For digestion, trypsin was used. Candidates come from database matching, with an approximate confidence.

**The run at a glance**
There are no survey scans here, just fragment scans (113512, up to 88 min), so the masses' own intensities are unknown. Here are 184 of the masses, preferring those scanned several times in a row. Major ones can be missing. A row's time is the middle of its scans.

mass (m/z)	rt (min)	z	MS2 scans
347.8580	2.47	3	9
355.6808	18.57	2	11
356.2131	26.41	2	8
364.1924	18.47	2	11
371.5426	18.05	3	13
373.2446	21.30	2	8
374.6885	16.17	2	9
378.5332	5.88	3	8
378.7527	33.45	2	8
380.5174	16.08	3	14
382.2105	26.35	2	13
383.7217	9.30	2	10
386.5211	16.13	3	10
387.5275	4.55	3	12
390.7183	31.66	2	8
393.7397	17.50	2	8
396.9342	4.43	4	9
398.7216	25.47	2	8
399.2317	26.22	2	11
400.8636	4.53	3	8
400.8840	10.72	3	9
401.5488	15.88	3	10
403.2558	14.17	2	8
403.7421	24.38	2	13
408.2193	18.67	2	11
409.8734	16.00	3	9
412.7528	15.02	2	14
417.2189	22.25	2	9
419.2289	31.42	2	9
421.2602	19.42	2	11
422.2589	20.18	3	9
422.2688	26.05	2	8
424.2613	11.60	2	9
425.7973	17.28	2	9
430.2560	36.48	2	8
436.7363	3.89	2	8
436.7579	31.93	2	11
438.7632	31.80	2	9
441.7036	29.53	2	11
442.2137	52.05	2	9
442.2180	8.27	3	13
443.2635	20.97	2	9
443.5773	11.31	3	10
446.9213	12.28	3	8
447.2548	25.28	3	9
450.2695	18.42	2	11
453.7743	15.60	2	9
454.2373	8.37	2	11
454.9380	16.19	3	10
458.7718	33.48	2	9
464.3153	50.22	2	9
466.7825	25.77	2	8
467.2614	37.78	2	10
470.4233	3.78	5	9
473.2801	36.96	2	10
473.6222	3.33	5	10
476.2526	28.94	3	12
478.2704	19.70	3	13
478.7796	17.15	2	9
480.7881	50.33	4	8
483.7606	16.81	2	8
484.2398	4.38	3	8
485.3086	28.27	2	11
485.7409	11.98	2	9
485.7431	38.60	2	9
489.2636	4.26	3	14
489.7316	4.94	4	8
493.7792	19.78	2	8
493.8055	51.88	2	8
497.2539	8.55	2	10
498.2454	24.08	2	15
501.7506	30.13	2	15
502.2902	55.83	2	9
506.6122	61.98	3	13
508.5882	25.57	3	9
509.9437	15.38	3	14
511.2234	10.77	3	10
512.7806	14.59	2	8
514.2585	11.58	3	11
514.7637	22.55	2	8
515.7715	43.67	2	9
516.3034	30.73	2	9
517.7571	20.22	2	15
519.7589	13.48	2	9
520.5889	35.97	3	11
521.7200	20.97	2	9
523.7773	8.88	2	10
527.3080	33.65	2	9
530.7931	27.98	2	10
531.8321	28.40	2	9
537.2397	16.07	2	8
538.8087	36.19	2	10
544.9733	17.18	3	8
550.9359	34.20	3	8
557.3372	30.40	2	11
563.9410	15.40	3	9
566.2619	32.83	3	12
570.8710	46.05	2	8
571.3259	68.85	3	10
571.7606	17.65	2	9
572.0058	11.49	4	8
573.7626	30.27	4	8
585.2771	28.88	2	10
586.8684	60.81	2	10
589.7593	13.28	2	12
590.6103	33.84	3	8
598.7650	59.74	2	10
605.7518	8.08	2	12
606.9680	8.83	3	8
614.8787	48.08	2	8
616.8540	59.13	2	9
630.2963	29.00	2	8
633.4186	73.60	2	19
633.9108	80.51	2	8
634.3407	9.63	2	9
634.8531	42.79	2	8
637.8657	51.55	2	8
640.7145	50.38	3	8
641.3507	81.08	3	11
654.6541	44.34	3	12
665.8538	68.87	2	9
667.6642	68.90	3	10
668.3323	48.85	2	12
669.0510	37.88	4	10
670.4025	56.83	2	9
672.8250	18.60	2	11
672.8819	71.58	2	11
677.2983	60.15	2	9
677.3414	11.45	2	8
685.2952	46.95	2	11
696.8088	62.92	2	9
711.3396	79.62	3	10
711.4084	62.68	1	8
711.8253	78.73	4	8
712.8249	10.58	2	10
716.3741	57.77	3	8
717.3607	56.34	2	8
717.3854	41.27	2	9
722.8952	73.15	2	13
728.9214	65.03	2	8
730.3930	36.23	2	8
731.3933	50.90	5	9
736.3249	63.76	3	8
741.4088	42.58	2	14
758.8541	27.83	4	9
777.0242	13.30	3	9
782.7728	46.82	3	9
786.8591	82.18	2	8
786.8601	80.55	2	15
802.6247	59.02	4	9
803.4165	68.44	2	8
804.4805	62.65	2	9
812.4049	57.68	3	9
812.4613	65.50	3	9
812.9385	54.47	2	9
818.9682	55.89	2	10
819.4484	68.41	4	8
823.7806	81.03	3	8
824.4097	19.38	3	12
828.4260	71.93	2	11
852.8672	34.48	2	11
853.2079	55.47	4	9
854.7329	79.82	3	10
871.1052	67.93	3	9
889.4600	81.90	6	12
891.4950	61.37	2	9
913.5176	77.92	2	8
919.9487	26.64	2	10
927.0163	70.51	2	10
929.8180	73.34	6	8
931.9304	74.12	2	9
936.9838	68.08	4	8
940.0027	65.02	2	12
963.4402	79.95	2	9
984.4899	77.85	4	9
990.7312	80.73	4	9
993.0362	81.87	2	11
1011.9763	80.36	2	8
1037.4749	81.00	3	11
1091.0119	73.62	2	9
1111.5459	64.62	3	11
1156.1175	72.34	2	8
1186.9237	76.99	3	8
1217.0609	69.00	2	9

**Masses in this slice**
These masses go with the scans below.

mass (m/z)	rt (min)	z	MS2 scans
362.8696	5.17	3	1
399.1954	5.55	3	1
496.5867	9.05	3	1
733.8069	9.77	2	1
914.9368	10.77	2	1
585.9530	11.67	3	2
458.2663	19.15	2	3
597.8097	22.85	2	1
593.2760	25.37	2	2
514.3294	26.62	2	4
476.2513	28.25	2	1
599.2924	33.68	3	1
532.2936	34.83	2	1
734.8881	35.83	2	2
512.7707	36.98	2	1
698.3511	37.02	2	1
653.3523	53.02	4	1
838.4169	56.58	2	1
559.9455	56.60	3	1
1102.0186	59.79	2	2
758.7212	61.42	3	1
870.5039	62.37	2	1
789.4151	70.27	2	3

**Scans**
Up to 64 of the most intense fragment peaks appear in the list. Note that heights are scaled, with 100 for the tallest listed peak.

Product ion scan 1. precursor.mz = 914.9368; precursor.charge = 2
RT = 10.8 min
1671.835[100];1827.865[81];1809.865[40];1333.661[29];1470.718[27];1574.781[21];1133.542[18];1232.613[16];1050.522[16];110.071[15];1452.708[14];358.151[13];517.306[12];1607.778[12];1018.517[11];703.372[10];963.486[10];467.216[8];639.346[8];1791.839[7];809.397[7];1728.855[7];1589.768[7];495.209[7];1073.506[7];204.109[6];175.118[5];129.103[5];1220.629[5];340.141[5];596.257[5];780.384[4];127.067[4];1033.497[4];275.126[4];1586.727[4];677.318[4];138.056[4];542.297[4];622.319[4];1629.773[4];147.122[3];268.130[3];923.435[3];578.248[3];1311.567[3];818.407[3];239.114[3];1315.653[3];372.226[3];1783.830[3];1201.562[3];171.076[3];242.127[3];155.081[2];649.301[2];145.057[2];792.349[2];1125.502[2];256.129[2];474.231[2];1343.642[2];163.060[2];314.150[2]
Interpreted peaks: y1 175.118, y4 517.306, y6 703.372, y7 818.407, y9 1018.517, y10 1133.542, y11 1232.613, y12 1333.661, y13 1470.718, y14 1607.778, b3 358.151, b4 495.209, b5 596.257, b8 923.435, b10 1125.502, b12 1311.567, y12-H2O 1315.653, y13-H2O 1452.708, y14-H2O 1589.768, b3-H2O 340.141, b5-H2O 578.248, b6-H2O 677.318, b7-H2O 792.349, a4 467.216, parent 1827.865, H immonium 110.071
Peptide: YGHHTVDLSDADTLQR picked at isotope +1 (confidence 99%)

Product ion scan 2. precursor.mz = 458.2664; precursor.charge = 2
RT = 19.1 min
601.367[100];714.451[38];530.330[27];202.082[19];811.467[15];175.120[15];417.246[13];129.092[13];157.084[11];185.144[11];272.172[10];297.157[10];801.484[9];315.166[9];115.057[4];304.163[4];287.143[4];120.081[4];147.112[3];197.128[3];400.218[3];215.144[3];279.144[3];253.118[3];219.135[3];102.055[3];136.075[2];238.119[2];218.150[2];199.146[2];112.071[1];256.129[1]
Interpreted peaks: y1 175.120, y2 304.163, y3 417.246, y4 530.330, y5 601.367, y6 714.451, y7 801.484, b2 202.082, b3 315.166, y3-NH3 400.218, b3-H2O 297.157, E immonium 102.055
Peptide: NSIALIER (confidence 99%)

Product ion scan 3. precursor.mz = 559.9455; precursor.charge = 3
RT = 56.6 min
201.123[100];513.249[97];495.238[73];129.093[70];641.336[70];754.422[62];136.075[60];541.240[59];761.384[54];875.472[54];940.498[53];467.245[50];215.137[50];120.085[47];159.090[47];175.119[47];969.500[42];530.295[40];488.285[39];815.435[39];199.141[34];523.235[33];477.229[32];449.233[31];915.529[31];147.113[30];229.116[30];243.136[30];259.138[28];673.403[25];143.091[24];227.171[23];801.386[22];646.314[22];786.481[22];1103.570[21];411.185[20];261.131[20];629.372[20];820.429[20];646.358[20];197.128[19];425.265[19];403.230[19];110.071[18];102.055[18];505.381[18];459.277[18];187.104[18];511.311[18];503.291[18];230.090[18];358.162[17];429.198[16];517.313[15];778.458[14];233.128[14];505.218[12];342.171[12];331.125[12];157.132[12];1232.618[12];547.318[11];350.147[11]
Interpreted peaks: y1 175.119, y3 425.265, y5 641.336, y6 754.422, y7 940.498, y8 1103.570, y9 1232.618, y10+++ 449.233, b3 331.125, int(DLE) 358.162, E immonium 102.055, H immonium 110.071, Y immonium 136.075, W immonium 159.090
Peptide: TNDLEYWLSEHLR picked at isotope +2 (confidence 99%)

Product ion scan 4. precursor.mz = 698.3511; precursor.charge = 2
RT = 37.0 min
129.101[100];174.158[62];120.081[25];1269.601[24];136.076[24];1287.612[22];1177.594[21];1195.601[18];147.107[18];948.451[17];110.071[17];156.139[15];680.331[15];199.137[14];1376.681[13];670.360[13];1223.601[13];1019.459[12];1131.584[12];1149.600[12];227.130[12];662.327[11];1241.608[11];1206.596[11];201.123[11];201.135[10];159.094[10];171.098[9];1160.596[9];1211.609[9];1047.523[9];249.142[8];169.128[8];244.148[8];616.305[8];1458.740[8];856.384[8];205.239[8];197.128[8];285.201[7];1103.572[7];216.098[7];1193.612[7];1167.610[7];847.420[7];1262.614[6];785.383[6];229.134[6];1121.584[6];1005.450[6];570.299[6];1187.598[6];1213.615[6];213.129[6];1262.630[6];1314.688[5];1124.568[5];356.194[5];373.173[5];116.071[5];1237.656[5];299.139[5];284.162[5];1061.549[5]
Interpreted peaks: none made
Peptide: no peptide assigned

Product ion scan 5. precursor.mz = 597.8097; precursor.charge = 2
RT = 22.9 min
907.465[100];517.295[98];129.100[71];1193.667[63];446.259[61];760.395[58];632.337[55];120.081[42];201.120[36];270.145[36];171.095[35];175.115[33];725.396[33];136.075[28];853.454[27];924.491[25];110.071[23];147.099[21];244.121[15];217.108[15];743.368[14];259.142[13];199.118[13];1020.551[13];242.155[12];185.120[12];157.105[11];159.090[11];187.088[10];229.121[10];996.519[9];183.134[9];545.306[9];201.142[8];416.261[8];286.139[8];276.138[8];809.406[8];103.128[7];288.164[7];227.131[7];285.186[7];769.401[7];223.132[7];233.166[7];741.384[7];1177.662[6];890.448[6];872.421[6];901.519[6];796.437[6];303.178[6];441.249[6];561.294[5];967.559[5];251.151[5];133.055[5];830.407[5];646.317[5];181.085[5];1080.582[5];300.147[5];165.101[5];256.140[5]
Interpreted peaks: y2 303.178, y3 416.261, y4 545.306, y5 632.337, y6 760.395, y7 907.465, y8 1020.551, y6-NH3 743.368, b3-H2O 270.145, F immonium 120.081
Peptide: SSIFQSEIQR (confidence 99%)

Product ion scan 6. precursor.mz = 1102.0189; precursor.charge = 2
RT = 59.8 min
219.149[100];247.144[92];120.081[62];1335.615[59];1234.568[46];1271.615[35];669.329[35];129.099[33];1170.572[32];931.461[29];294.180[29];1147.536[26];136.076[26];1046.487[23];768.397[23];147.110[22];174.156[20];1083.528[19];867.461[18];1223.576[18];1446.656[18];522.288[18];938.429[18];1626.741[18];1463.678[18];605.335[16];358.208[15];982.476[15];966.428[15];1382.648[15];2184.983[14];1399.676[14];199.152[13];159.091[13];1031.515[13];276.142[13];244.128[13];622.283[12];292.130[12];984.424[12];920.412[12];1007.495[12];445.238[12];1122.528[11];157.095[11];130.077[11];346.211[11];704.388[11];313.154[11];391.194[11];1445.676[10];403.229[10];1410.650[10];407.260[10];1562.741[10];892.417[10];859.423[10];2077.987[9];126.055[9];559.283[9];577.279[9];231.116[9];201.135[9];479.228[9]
Interpreted peaks: y1 147.110, y2 294.180, y3 407.260, y4 522.288, y5 669.329, y6 768.397, y7 931.461, y8 1046.487, y9 1147.536, y10 1234.568, y11 1335.615, y12 1463.678, y13 1626.741, b2 247.144, b3 346.211, b4 403.229, y7-CH4SO 867.461, y10-CH4SO 1170.572, y11-CH4SO 1271.615, y12-CH4SO 1399.676, y12-H2O 1445.676, y12-NH3 1446.656, y13-CH4SO 1562.741, y16-H2O++ 920.412, b6-H2O 559.283, a2 219.149, int(VGS) 244.128, int(YQ) 292.130, F immonium 120.081, Y immonium 136.076
Peptide: FVVGSSYQTSTDYVM[Oxidation]DIFK (confidence 99%)

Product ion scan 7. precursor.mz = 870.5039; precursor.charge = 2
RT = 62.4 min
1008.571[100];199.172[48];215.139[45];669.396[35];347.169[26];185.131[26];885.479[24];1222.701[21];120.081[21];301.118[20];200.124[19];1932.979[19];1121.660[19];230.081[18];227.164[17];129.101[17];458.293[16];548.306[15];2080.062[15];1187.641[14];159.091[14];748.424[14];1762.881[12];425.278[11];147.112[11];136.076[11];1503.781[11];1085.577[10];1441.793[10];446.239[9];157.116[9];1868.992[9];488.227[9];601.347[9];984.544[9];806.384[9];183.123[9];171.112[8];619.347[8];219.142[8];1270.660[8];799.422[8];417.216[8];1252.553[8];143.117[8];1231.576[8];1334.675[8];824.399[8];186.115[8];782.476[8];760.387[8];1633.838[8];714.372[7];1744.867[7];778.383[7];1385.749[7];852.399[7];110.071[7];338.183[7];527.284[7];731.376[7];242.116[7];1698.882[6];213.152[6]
Interpreted peaks: y1 147.112, y4 458.293, y6 669.396, y7 782.476, y9 1008.571, y10 1121.660, y11 1222.701, y12 1385.749, b2 185.131, b6 619.347, y1-H2O 129.101, Y immonium 136.076
Peptide: IALGYTLPELPNPITK (confidence 99%)

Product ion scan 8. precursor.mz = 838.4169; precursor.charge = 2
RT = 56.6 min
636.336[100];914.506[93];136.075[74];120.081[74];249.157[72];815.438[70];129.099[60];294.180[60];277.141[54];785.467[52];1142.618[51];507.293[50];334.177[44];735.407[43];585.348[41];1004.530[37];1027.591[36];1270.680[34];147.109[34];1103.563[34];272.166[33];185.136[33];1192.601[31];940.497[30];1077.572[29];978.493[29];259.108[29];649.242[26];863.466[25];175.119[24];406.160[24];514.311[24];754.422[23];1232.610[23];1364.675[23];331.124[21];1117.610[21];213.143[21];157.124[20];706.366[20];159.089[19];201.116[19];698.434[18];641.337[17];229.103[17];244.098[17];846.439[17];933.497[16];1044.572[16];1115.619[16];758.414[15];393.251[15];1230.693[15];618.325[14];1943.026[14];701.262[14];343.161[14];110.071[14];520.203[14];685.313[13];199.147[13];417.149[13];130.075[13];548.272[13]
Interpreted peaks: y1 175.119, y5 641.337, y6 754.422, y7 940.497, y8 1103.563, y9 1232.610, b3 331.124, H immonium 110.071, Y immonium 136.075, W immonium 159.089
Peptide: TNDLEYWLSEHLR (confidence 80%)

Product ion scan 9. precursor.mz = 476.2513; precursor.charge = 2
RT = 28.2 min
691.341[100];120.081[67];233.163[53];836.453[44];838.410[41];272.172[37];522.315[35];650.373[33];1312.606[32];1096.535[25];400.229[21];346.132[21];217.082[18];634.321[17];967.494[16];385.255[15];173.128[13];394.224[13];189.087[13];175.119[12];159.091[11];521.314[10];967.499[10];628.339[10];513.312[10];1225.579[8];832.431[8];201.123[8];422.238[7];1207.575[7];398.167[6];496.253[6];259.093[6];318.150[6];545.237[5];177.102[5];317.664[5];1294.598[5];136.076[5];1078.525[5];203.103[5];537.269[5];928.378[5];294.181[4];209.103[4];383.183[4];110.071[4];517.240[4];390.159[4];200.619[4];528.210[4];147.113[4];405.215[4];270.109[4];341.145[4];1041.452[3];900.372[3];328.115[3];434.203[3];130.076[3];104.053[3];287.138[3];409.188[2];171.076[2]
Interpreted peaks: y1 147.113, y2 294.181, y3 422.238, y4 537.269, y5 634.321, y5++ 317.664, y6 691.341, y7 838.410, y3-NH3 405.215, a2 233.163, int(GPD) 270.109, int(PDQ) 341.145, int(GPDQ) 398.167, F immonium 120.081
Peptide: LFGPDQFK (confidence 99%)
Further peaks fit a co-eluting peptide: AHSSIVGFDLPQR (3+), giving y1 175.119, b2 209.103, y3 400.229, b5 496.253, y4 513.312, y5 628.339, y7 832.431

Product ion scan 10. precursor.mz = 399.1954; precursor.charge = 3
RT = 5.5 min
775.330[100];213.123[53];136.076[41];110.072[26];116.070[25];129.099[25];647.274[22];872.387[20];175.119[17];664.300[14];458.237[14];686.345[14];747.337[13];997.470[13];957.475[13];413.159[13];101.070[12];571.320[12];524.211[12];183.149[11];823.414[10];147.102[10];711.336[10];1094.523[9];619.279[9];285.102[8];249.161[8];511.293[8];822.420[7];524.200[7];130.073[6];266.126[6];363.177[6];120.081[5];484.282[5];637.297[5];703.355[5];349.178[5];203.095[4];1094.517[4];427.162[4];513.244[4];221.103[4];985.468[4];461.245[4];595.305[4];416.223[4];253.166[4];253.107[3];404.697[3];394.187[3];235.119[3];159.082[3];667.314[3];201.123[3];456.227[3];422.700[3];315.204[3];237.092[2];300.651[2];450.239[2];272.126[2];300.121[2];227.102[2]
Interpreted peaks: y1 175.119, y4 458.237, y5 571.320, y6 686.345, y9 997.470, y10 1094.523, H immonium 110.072
Peptide: TPSSHDLAPDR (confidence 99%)

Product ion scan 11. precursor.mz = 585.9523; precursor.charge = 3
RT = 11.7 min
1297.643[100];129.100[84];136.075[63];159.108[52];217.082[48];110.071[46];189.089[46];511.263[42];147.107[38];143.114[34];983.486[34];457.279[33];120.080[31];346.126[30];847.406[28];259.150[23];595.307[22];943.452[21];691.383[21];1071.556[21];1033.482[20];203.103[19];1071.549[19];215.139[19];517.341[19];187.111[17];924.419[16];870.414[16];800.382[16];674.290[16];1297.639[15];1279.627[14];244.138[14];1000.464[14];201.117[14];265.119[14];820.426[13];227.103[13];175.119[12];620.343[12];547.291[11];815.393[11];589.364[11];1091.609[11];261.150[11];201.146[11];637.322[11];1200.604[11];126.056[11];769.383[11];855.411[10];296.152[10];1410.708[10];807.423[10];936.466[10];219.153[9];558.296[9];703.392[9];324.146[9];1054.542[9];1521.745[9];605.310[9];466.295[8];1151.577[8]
Interpreted peaks: y4 558.296, y6 815.393, y7 943.452, y8 1071.549, y9 1200.604, y10 1297.643, b2 217.082, b3 346.126, y10-H2O 1279.627, y12-H2O 1521.745, b8-NH3 924.419, a2 189.089, F immonium 120.080, Y immonium 136.075
Peptide: SEEIPEKQEQYTFK (confidence 99%)

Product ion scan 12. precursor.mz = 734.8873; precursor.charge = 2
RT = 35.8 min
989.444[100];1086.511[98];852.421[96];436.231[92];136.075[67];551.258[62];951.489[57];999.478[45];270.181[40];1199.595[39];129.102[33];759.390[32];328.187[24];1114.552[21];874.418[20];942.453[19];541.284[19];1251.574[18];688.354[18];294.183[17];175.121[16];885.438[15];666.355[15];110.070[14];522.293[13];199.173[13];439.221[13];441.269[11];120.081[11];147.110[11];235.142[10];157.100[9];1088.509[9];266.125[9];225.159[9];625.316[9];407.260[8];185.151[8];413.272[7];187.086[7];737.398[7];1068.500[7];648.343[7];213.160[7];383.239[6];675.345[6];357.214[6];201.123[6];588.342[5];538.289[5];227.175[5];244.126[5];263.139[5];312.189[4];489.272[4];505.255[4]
Interpreted peaks: y3 439.221, y4 538.289, y5 625.316, y7 885.438, y8 942.453, y9 999.478, y10 1086.511, y11 1199.595, b2 157.100, b3 270.181, y10-H2O 1068.500, a2 129.102, Y immonium 136.075
Peptide: GVILSGGPYSVYEK (confidence 99%)

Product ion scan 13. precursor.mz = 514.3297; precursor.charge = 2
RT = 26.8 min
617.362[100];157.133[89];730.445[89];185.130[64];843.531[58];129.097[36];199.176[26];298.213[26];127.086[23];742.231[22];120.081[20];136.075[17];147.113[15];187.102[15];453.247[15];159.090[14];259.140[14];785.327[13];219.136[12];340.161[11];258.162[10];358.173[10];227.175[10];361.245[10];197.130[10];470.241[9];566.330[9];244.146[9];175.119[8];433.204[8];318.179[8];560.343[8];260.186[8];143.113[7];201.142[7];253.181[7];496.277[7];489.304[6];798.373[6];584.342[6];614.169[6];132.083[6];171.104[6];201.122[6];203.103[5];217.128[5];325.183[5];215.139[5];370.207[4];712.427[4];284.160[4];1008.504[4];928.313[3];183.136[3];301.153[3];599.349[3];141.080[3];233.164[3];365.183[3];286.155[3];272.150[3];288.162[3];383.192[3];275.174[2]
Interpreted peaks: y1 147.113, y3 361.245, y4 489.304, y5 560.343, y6 617.362, y7 730.445, y8 843.531, b2 185.130, b3 298.213, y6-H2O 599.349, a2 157.133, int(TI-H2O) 197.130, int(TI) 215.139, int(II) 227.175, int(AQT) 301.153, int(GAQT) 358.173, int(LGAQ) 370.207
Peptide: AIILGAQTIK (confidence 99%)

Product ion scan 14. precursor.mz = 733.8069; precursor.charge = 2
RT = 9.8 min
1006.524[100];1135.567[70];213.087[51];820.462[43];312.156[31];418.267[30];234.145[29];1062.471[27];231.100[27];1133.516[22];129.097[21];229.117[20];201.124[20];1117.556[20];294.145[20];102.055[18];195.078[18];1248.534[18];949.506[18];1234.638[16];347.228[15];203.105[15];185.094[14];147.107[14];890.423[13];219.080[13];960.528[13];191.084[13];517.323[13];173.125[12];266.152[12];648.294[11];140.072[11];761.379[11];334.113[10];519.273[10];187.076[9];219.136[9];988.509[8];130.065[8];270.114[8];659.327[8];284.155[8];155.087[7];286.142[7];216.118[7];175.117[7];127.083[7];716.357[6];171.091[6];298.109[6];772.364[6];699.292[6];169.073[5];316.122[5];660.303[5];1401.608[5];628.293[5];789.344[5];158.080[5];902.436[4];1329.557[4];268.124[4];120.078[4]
Interpreted peaks: y1 175.117, y6 648.294, y7 761.379, y8 890.423, y10 1062.471, y11 1133.516, y12 1248.534, b2 219.080, a2 191.084, E immonium 102.055
Peptide: M[Oxidation]ADAGDELEADASR (confidence 90%)

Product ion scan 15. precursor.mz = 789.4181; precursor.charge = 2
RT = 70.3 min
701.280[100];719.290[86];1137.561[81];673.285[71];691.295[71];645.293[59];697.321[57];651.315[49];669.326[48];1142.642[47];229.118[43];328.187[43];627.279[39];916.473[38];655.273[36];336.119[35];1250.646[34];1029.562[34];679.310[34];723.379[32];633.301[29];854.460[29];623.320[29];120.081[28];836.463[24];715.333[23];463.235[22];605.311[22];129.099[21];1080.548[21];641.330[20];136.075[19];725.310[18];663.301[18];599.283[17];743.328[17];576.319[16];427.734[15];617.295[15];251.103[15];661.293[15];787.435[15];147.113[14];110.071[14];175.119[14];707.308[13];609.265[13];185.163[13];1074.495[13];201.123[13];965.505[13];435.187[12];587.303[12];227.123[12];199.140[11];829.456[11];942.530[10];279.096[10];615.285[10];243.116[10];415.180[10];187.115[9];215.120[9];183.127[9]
Interpreted peaks: y1 147.113, y4 463.235, y5 576.319, y6 723.379, y7 836.463, y8 965.505, y9 1080.548, y10 1137.561, y11 1250.646, b2 229.118, b3 328.187, a2 201.123, int(LGDE) 415.180, F immonium 120.081
Peptide: LDVLGDEIFINAMK (confidence 99%)

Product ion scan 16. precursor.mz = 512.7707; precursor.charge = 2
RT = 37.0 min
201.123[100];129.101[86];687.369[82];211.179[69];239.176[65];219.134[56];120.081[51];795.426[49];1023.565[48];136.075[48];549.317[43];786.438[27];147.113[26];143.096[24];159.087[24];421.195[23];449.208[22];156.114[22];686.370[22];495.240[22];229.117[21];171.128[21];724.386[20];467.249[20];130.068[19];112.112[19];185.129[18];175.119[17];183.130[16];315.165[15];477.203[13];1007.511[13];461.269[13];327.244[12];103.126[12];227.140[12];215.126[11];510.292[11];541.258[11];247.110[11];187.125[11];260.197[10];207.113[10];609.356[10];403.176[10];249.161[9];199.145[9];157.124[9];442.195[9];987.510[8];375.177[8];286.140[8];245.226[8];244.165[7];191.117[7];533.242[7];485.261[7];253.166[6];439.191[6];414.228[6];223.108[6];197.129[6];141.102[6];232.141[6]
Interpreted peaks: y1 147.113, y2 260.197, y4 510.292, y5 609.356, y6 724.386, y7 795.426, b2 229.117, y1-H2O 129.101, a2 201.123, int(ADV) 286.140, Y immonium 136.075
Peptide: DLADVYSLK picked at isotope +1 (confidence 90%)

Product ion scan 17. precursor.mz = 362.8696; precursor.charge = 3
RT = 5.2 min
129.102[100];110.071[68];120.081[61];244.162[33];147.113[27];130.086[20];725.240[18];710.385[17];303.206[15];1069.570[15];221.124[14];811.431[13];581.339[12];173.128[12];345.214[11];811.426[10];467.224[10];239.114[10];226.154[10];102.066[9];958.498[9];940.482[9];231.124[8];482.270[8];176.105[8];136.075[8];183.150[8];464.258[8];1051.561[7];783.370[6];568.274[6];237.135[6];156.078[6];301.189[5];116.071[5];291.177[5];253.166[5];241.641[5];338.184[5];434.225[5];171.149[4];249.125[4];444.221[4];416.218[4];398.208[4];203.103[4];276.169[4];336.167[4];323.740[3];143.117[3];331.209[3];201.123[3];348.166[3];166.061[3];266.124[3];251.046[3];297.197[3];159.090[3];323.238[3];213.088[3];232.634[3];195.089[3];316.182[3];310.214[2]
Interpreted peaks: y1 147.113, y2 244.162, y3 345.214, y4 482.270, y4++ 241.641, y5 581.339, y5++ 291.177, y6 710.385, y7 811.431, y8 958.498, b2 276.169, b8 940.482, y1-H2O 129.102, y1-NH3 130.086, y2-H2O 226.154, y4-H2O 464.258, y4-H2O++ 232.634, int(VH) 237.135, int(HT) 239.114, int(FT) 249.125, int(HTP) 336.167, int(VHT) 338.184, int(TEVH) 467.224, H immonium 110.071, F immonium 120.081
Peptide: KFTEVHTPK (confidence 99%)

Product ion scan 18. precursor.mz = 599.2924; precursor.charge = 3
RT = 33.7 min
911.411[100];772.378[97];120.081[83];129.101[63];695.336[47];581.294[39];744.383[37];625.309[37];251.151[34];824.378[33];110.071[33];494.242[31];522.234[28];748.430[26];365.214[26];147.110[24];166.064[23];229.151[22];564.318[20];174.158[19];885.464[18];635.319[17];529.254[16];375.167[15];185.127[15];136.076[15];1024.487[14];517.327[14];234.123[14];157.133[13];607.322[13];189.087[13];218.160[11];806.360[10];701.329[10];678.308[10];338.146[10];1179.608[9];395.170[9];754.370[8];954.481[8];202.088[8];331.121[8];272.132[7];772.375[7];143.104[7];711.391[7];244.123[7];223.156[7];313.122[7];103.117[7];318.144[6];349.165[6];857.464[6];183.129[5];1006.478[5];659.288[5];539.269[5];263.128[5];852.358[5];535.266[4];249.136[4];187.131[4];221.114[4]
Interpreted peaks: y3 365.214, y5 581.294, y6 695.336, y7 824.378, y8 911.411, y9 1024.487, b2 251.151, b6 625.309, b7 772.378, b8 885.464, y1-H2O 129.101, y6-NH3 678.308, y9-H2O 1006.478, b7-H2O 754.370, b9-H2O 954.481, a2 223.156, a7 744.383, a8 857.464, int(PGY) 318.144, int(PGYG) 375.167, int(PGYGF) 522.234, int(PGYGFL) 635.319, H immonium 110.071, F immonium 120.081, Y immonium 136.076
Peptide: IHPGYGFLSENSEFAK (confidence 99%)

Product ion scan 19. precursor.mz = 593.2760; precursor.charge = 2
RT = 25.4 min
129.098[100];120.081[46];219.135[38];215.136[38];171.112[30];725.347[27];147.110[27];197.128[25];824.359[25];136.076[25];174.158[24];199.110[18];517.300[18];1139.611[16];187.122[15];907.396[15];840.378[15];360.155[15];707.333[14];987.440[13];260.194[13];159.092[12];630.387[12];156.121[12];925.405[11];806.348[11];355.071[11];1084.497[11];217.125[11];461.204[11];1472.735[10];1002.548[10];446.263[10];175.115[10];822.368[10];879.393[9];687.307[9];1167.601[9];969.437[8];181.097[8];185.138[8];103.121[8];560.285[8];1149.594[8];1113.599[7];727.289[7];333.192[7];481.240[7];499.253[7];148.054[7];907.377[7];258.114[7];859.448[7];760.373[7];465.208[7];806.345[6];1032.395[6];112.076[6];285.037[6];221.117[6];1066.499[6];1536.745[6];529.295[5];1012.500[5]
Interpreted peaks: y4 499.253, y6 725.347, y7 840.378, y8 987.440, y9 1084.497, b2 199.110, b4 461.204, b6 687.307, b7 824.359, b8 925.405, y4-H2O 481.240, y6-H2O 707.333, y7-H2O 822.368, y8-H2O 969.437, b2-H2O 181.097, b7-H2O 806.348, b8-H2O 907.396, a2 171.112, int(PFD) 360.155, int(PEHT) 465.208, F immonium 120.081
Peptide: TPFDPEHTIE (confidence 99%)

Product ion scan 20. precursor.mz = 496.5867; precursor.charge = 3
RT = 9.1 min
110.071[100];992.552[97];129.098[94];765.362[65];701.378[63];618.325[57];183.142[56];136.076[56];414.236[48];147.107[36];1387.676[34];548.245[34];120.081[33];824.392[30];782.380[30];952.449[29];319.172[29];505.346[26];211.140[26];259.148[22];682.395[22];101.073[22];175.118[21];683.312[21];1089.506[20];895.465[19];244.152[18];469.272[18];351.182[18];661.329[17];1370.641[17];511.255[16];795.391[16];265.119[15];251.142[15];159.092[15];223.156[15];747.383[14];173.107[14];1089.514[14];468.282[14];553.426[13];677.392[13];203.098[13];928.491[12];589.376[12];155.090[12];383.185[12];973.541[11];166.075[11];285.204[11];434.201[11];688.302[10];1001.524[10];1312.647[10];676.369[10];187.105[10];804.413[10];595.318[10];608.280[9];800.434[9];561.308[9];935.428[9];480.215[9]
Interpreted peaks: y1 175.118, y3 319.172, y4 434.201, y5 548.245, y6 661.329, y7 824.392, y8 952.449, y9 1089.506, y12 1387.676, b12 1312.647, y8-NH3 935.428, y12-NH3 1370.641, b5-H2O++ 259.148, Q immonium 101.073, H immonium 110.071, Y immonium 136.076
Peptide: VGQLHQYLNDSGR picked at isotope +1 (confidence 99%)

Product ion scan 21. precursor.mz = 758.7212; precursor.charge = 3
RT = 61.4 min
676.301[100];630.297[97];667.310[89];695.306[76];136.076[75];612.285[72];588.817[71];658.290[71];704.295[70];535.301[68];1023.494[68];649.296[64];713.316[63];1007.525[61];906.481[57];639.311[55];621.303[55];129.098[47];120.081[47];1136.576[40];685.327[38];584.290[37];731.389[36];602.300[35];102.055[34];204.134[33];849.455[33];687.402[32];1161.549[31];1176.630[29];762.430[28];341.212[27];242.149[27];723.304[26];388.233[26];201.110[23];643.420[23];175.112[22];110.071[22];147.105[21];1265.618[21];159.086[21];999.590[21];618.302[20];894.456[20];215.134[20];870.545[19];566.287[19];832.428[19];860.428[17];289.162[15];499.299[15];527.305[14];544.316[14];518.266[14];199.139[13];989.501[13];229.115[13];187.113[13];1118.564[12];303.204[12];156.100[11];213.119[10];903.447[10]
Interpreted peaks: y2 289.162, y3 388.233, y4 535.301, y6 762.430, y7 849.455, y8 906.481, y9 1007.525, b5 618.302, b6 731.389, b7 894.456, b8 1023.494, b9 1136.576, b10 1265.618, y4-NH3 518.266, y7-NH3 832.428, y9-H2O 989.501, b9-H2O 1118.564, b15-H2O++ 860.428, E immonium 102.055, H immonium 110.071, F immonium 120.081, Y immonium 136.076
Peptide: YGFIHLYELETGSNLFVNR picked at isotope +2 (confidence 99%)

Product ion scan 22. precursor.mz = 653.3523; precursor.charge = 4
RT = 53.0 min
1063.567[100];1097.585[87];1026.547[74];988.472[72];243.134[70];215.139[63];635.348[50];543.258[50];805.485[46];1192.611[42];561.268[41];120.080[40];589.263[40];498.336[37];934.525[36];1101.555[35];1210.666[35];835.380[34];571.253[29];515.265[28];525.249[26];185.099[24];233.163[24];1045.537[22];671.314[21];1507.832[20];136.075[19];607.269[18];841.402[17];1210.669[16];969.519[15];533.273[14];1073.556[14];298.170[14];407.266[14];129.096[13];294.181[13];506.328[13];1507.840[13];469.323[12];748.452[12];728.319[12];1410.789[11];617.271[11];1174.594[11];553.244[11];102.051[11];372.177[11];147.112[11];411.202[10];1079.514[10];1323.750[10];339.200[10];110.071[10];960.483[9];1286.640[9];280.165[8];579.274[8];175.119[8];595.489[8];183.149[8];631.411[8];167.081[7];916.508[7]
Interpreted peaks: y1 175.119, y4 498.336, y8 969.519, y9 1026.547, y10 1097.585, y11 1210.669, y12 1323.750, y13 1410.789, y14 1507.840, b8 988.472, b9 1101.555, a2 233.163, a8 960.483, a9 1073.556, H immonium 110.071, F immonium 120.080, Y immonium 136.075
Peptide: FLDERPTEIPSILAGGYNHPLLR picked at isotope +2 (confidence 90%)

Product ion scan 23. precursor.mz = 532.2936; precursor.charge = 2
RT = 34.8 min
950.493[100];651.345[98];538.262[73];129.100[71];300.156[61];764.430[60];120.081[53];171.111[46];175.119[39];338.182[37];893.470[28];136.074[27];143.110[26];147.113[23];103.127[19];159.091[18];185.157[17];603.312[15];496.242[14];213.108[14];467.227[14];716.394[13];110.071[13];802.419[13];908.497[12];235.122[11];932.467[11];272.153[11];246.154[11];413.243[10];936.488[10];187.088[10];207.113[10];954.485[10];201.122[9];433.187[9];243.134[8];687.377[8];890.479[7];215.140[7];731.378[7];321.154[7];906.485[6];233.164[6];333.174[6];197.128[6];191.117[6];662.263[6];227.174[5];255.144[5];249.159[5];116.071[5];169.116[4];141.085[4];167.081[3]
Interpreted peaks: y1 175.119, y2 338.182, y3 467.227, y4 538.262, y5 651.345, y6 764.430, y7 893.470, y8 950.493, b2 171.111, b3 300.156, b4 413.243, y2-NH3 321.154, int(EL-CO) 215.140, int(LL) 227.174, int(EL) 243.134, Y immonium 136.074
Peptide: LGELLAEYR (confidence 99%)

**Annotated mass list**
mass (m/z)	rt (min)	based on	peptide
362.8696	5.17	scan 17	KFTEVHTPK
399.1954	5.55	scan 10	TPSSHDLAPDR
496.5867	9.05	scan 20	VGQLHQYLNDSGR picked at isotope +1
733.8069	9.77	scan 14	M[Oxidation]ADAGDELEADASR
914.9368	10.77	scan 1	YGHHTVDLSDADTLQR picked at isotope +1
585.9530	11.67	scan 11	SEEIPEKQEQYTFK
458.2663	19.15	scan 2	NSIALIER
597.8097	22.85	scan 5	SSIFQSEIQR
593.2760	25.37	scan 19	TPFDPEHTIE
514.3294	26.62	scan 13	AIILGAQTIK
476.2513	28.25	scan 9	LFGPDQFK
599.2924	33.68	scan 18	IHPGYGFLSENSEFAK
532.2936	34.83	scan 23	LGELLAEYR
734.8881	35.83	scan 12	GVILSGGPYSVYEK
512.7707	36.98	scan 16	DLADVYSLK picked at isotope +1
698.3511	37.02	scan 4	not assigned
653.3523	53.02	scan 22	FLDERPTEIPSILAGGYNHPLLR picked at isotope +2
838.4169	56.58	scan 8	TNDLEYWLSEHLR (uncertain)
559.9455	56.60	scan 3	TNDLEYWLSEHLR picked at isotope +2
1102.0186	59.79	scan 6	FVVGSSYQTSTDYVM[Oxidation]DIFK
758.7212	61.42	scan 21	YGFIHLYELETGSNLFVNR picked at isotope +2
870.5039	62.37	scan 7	IALGYTLPELPNPITK
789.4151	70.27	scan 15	LDVLGDEIFINAMK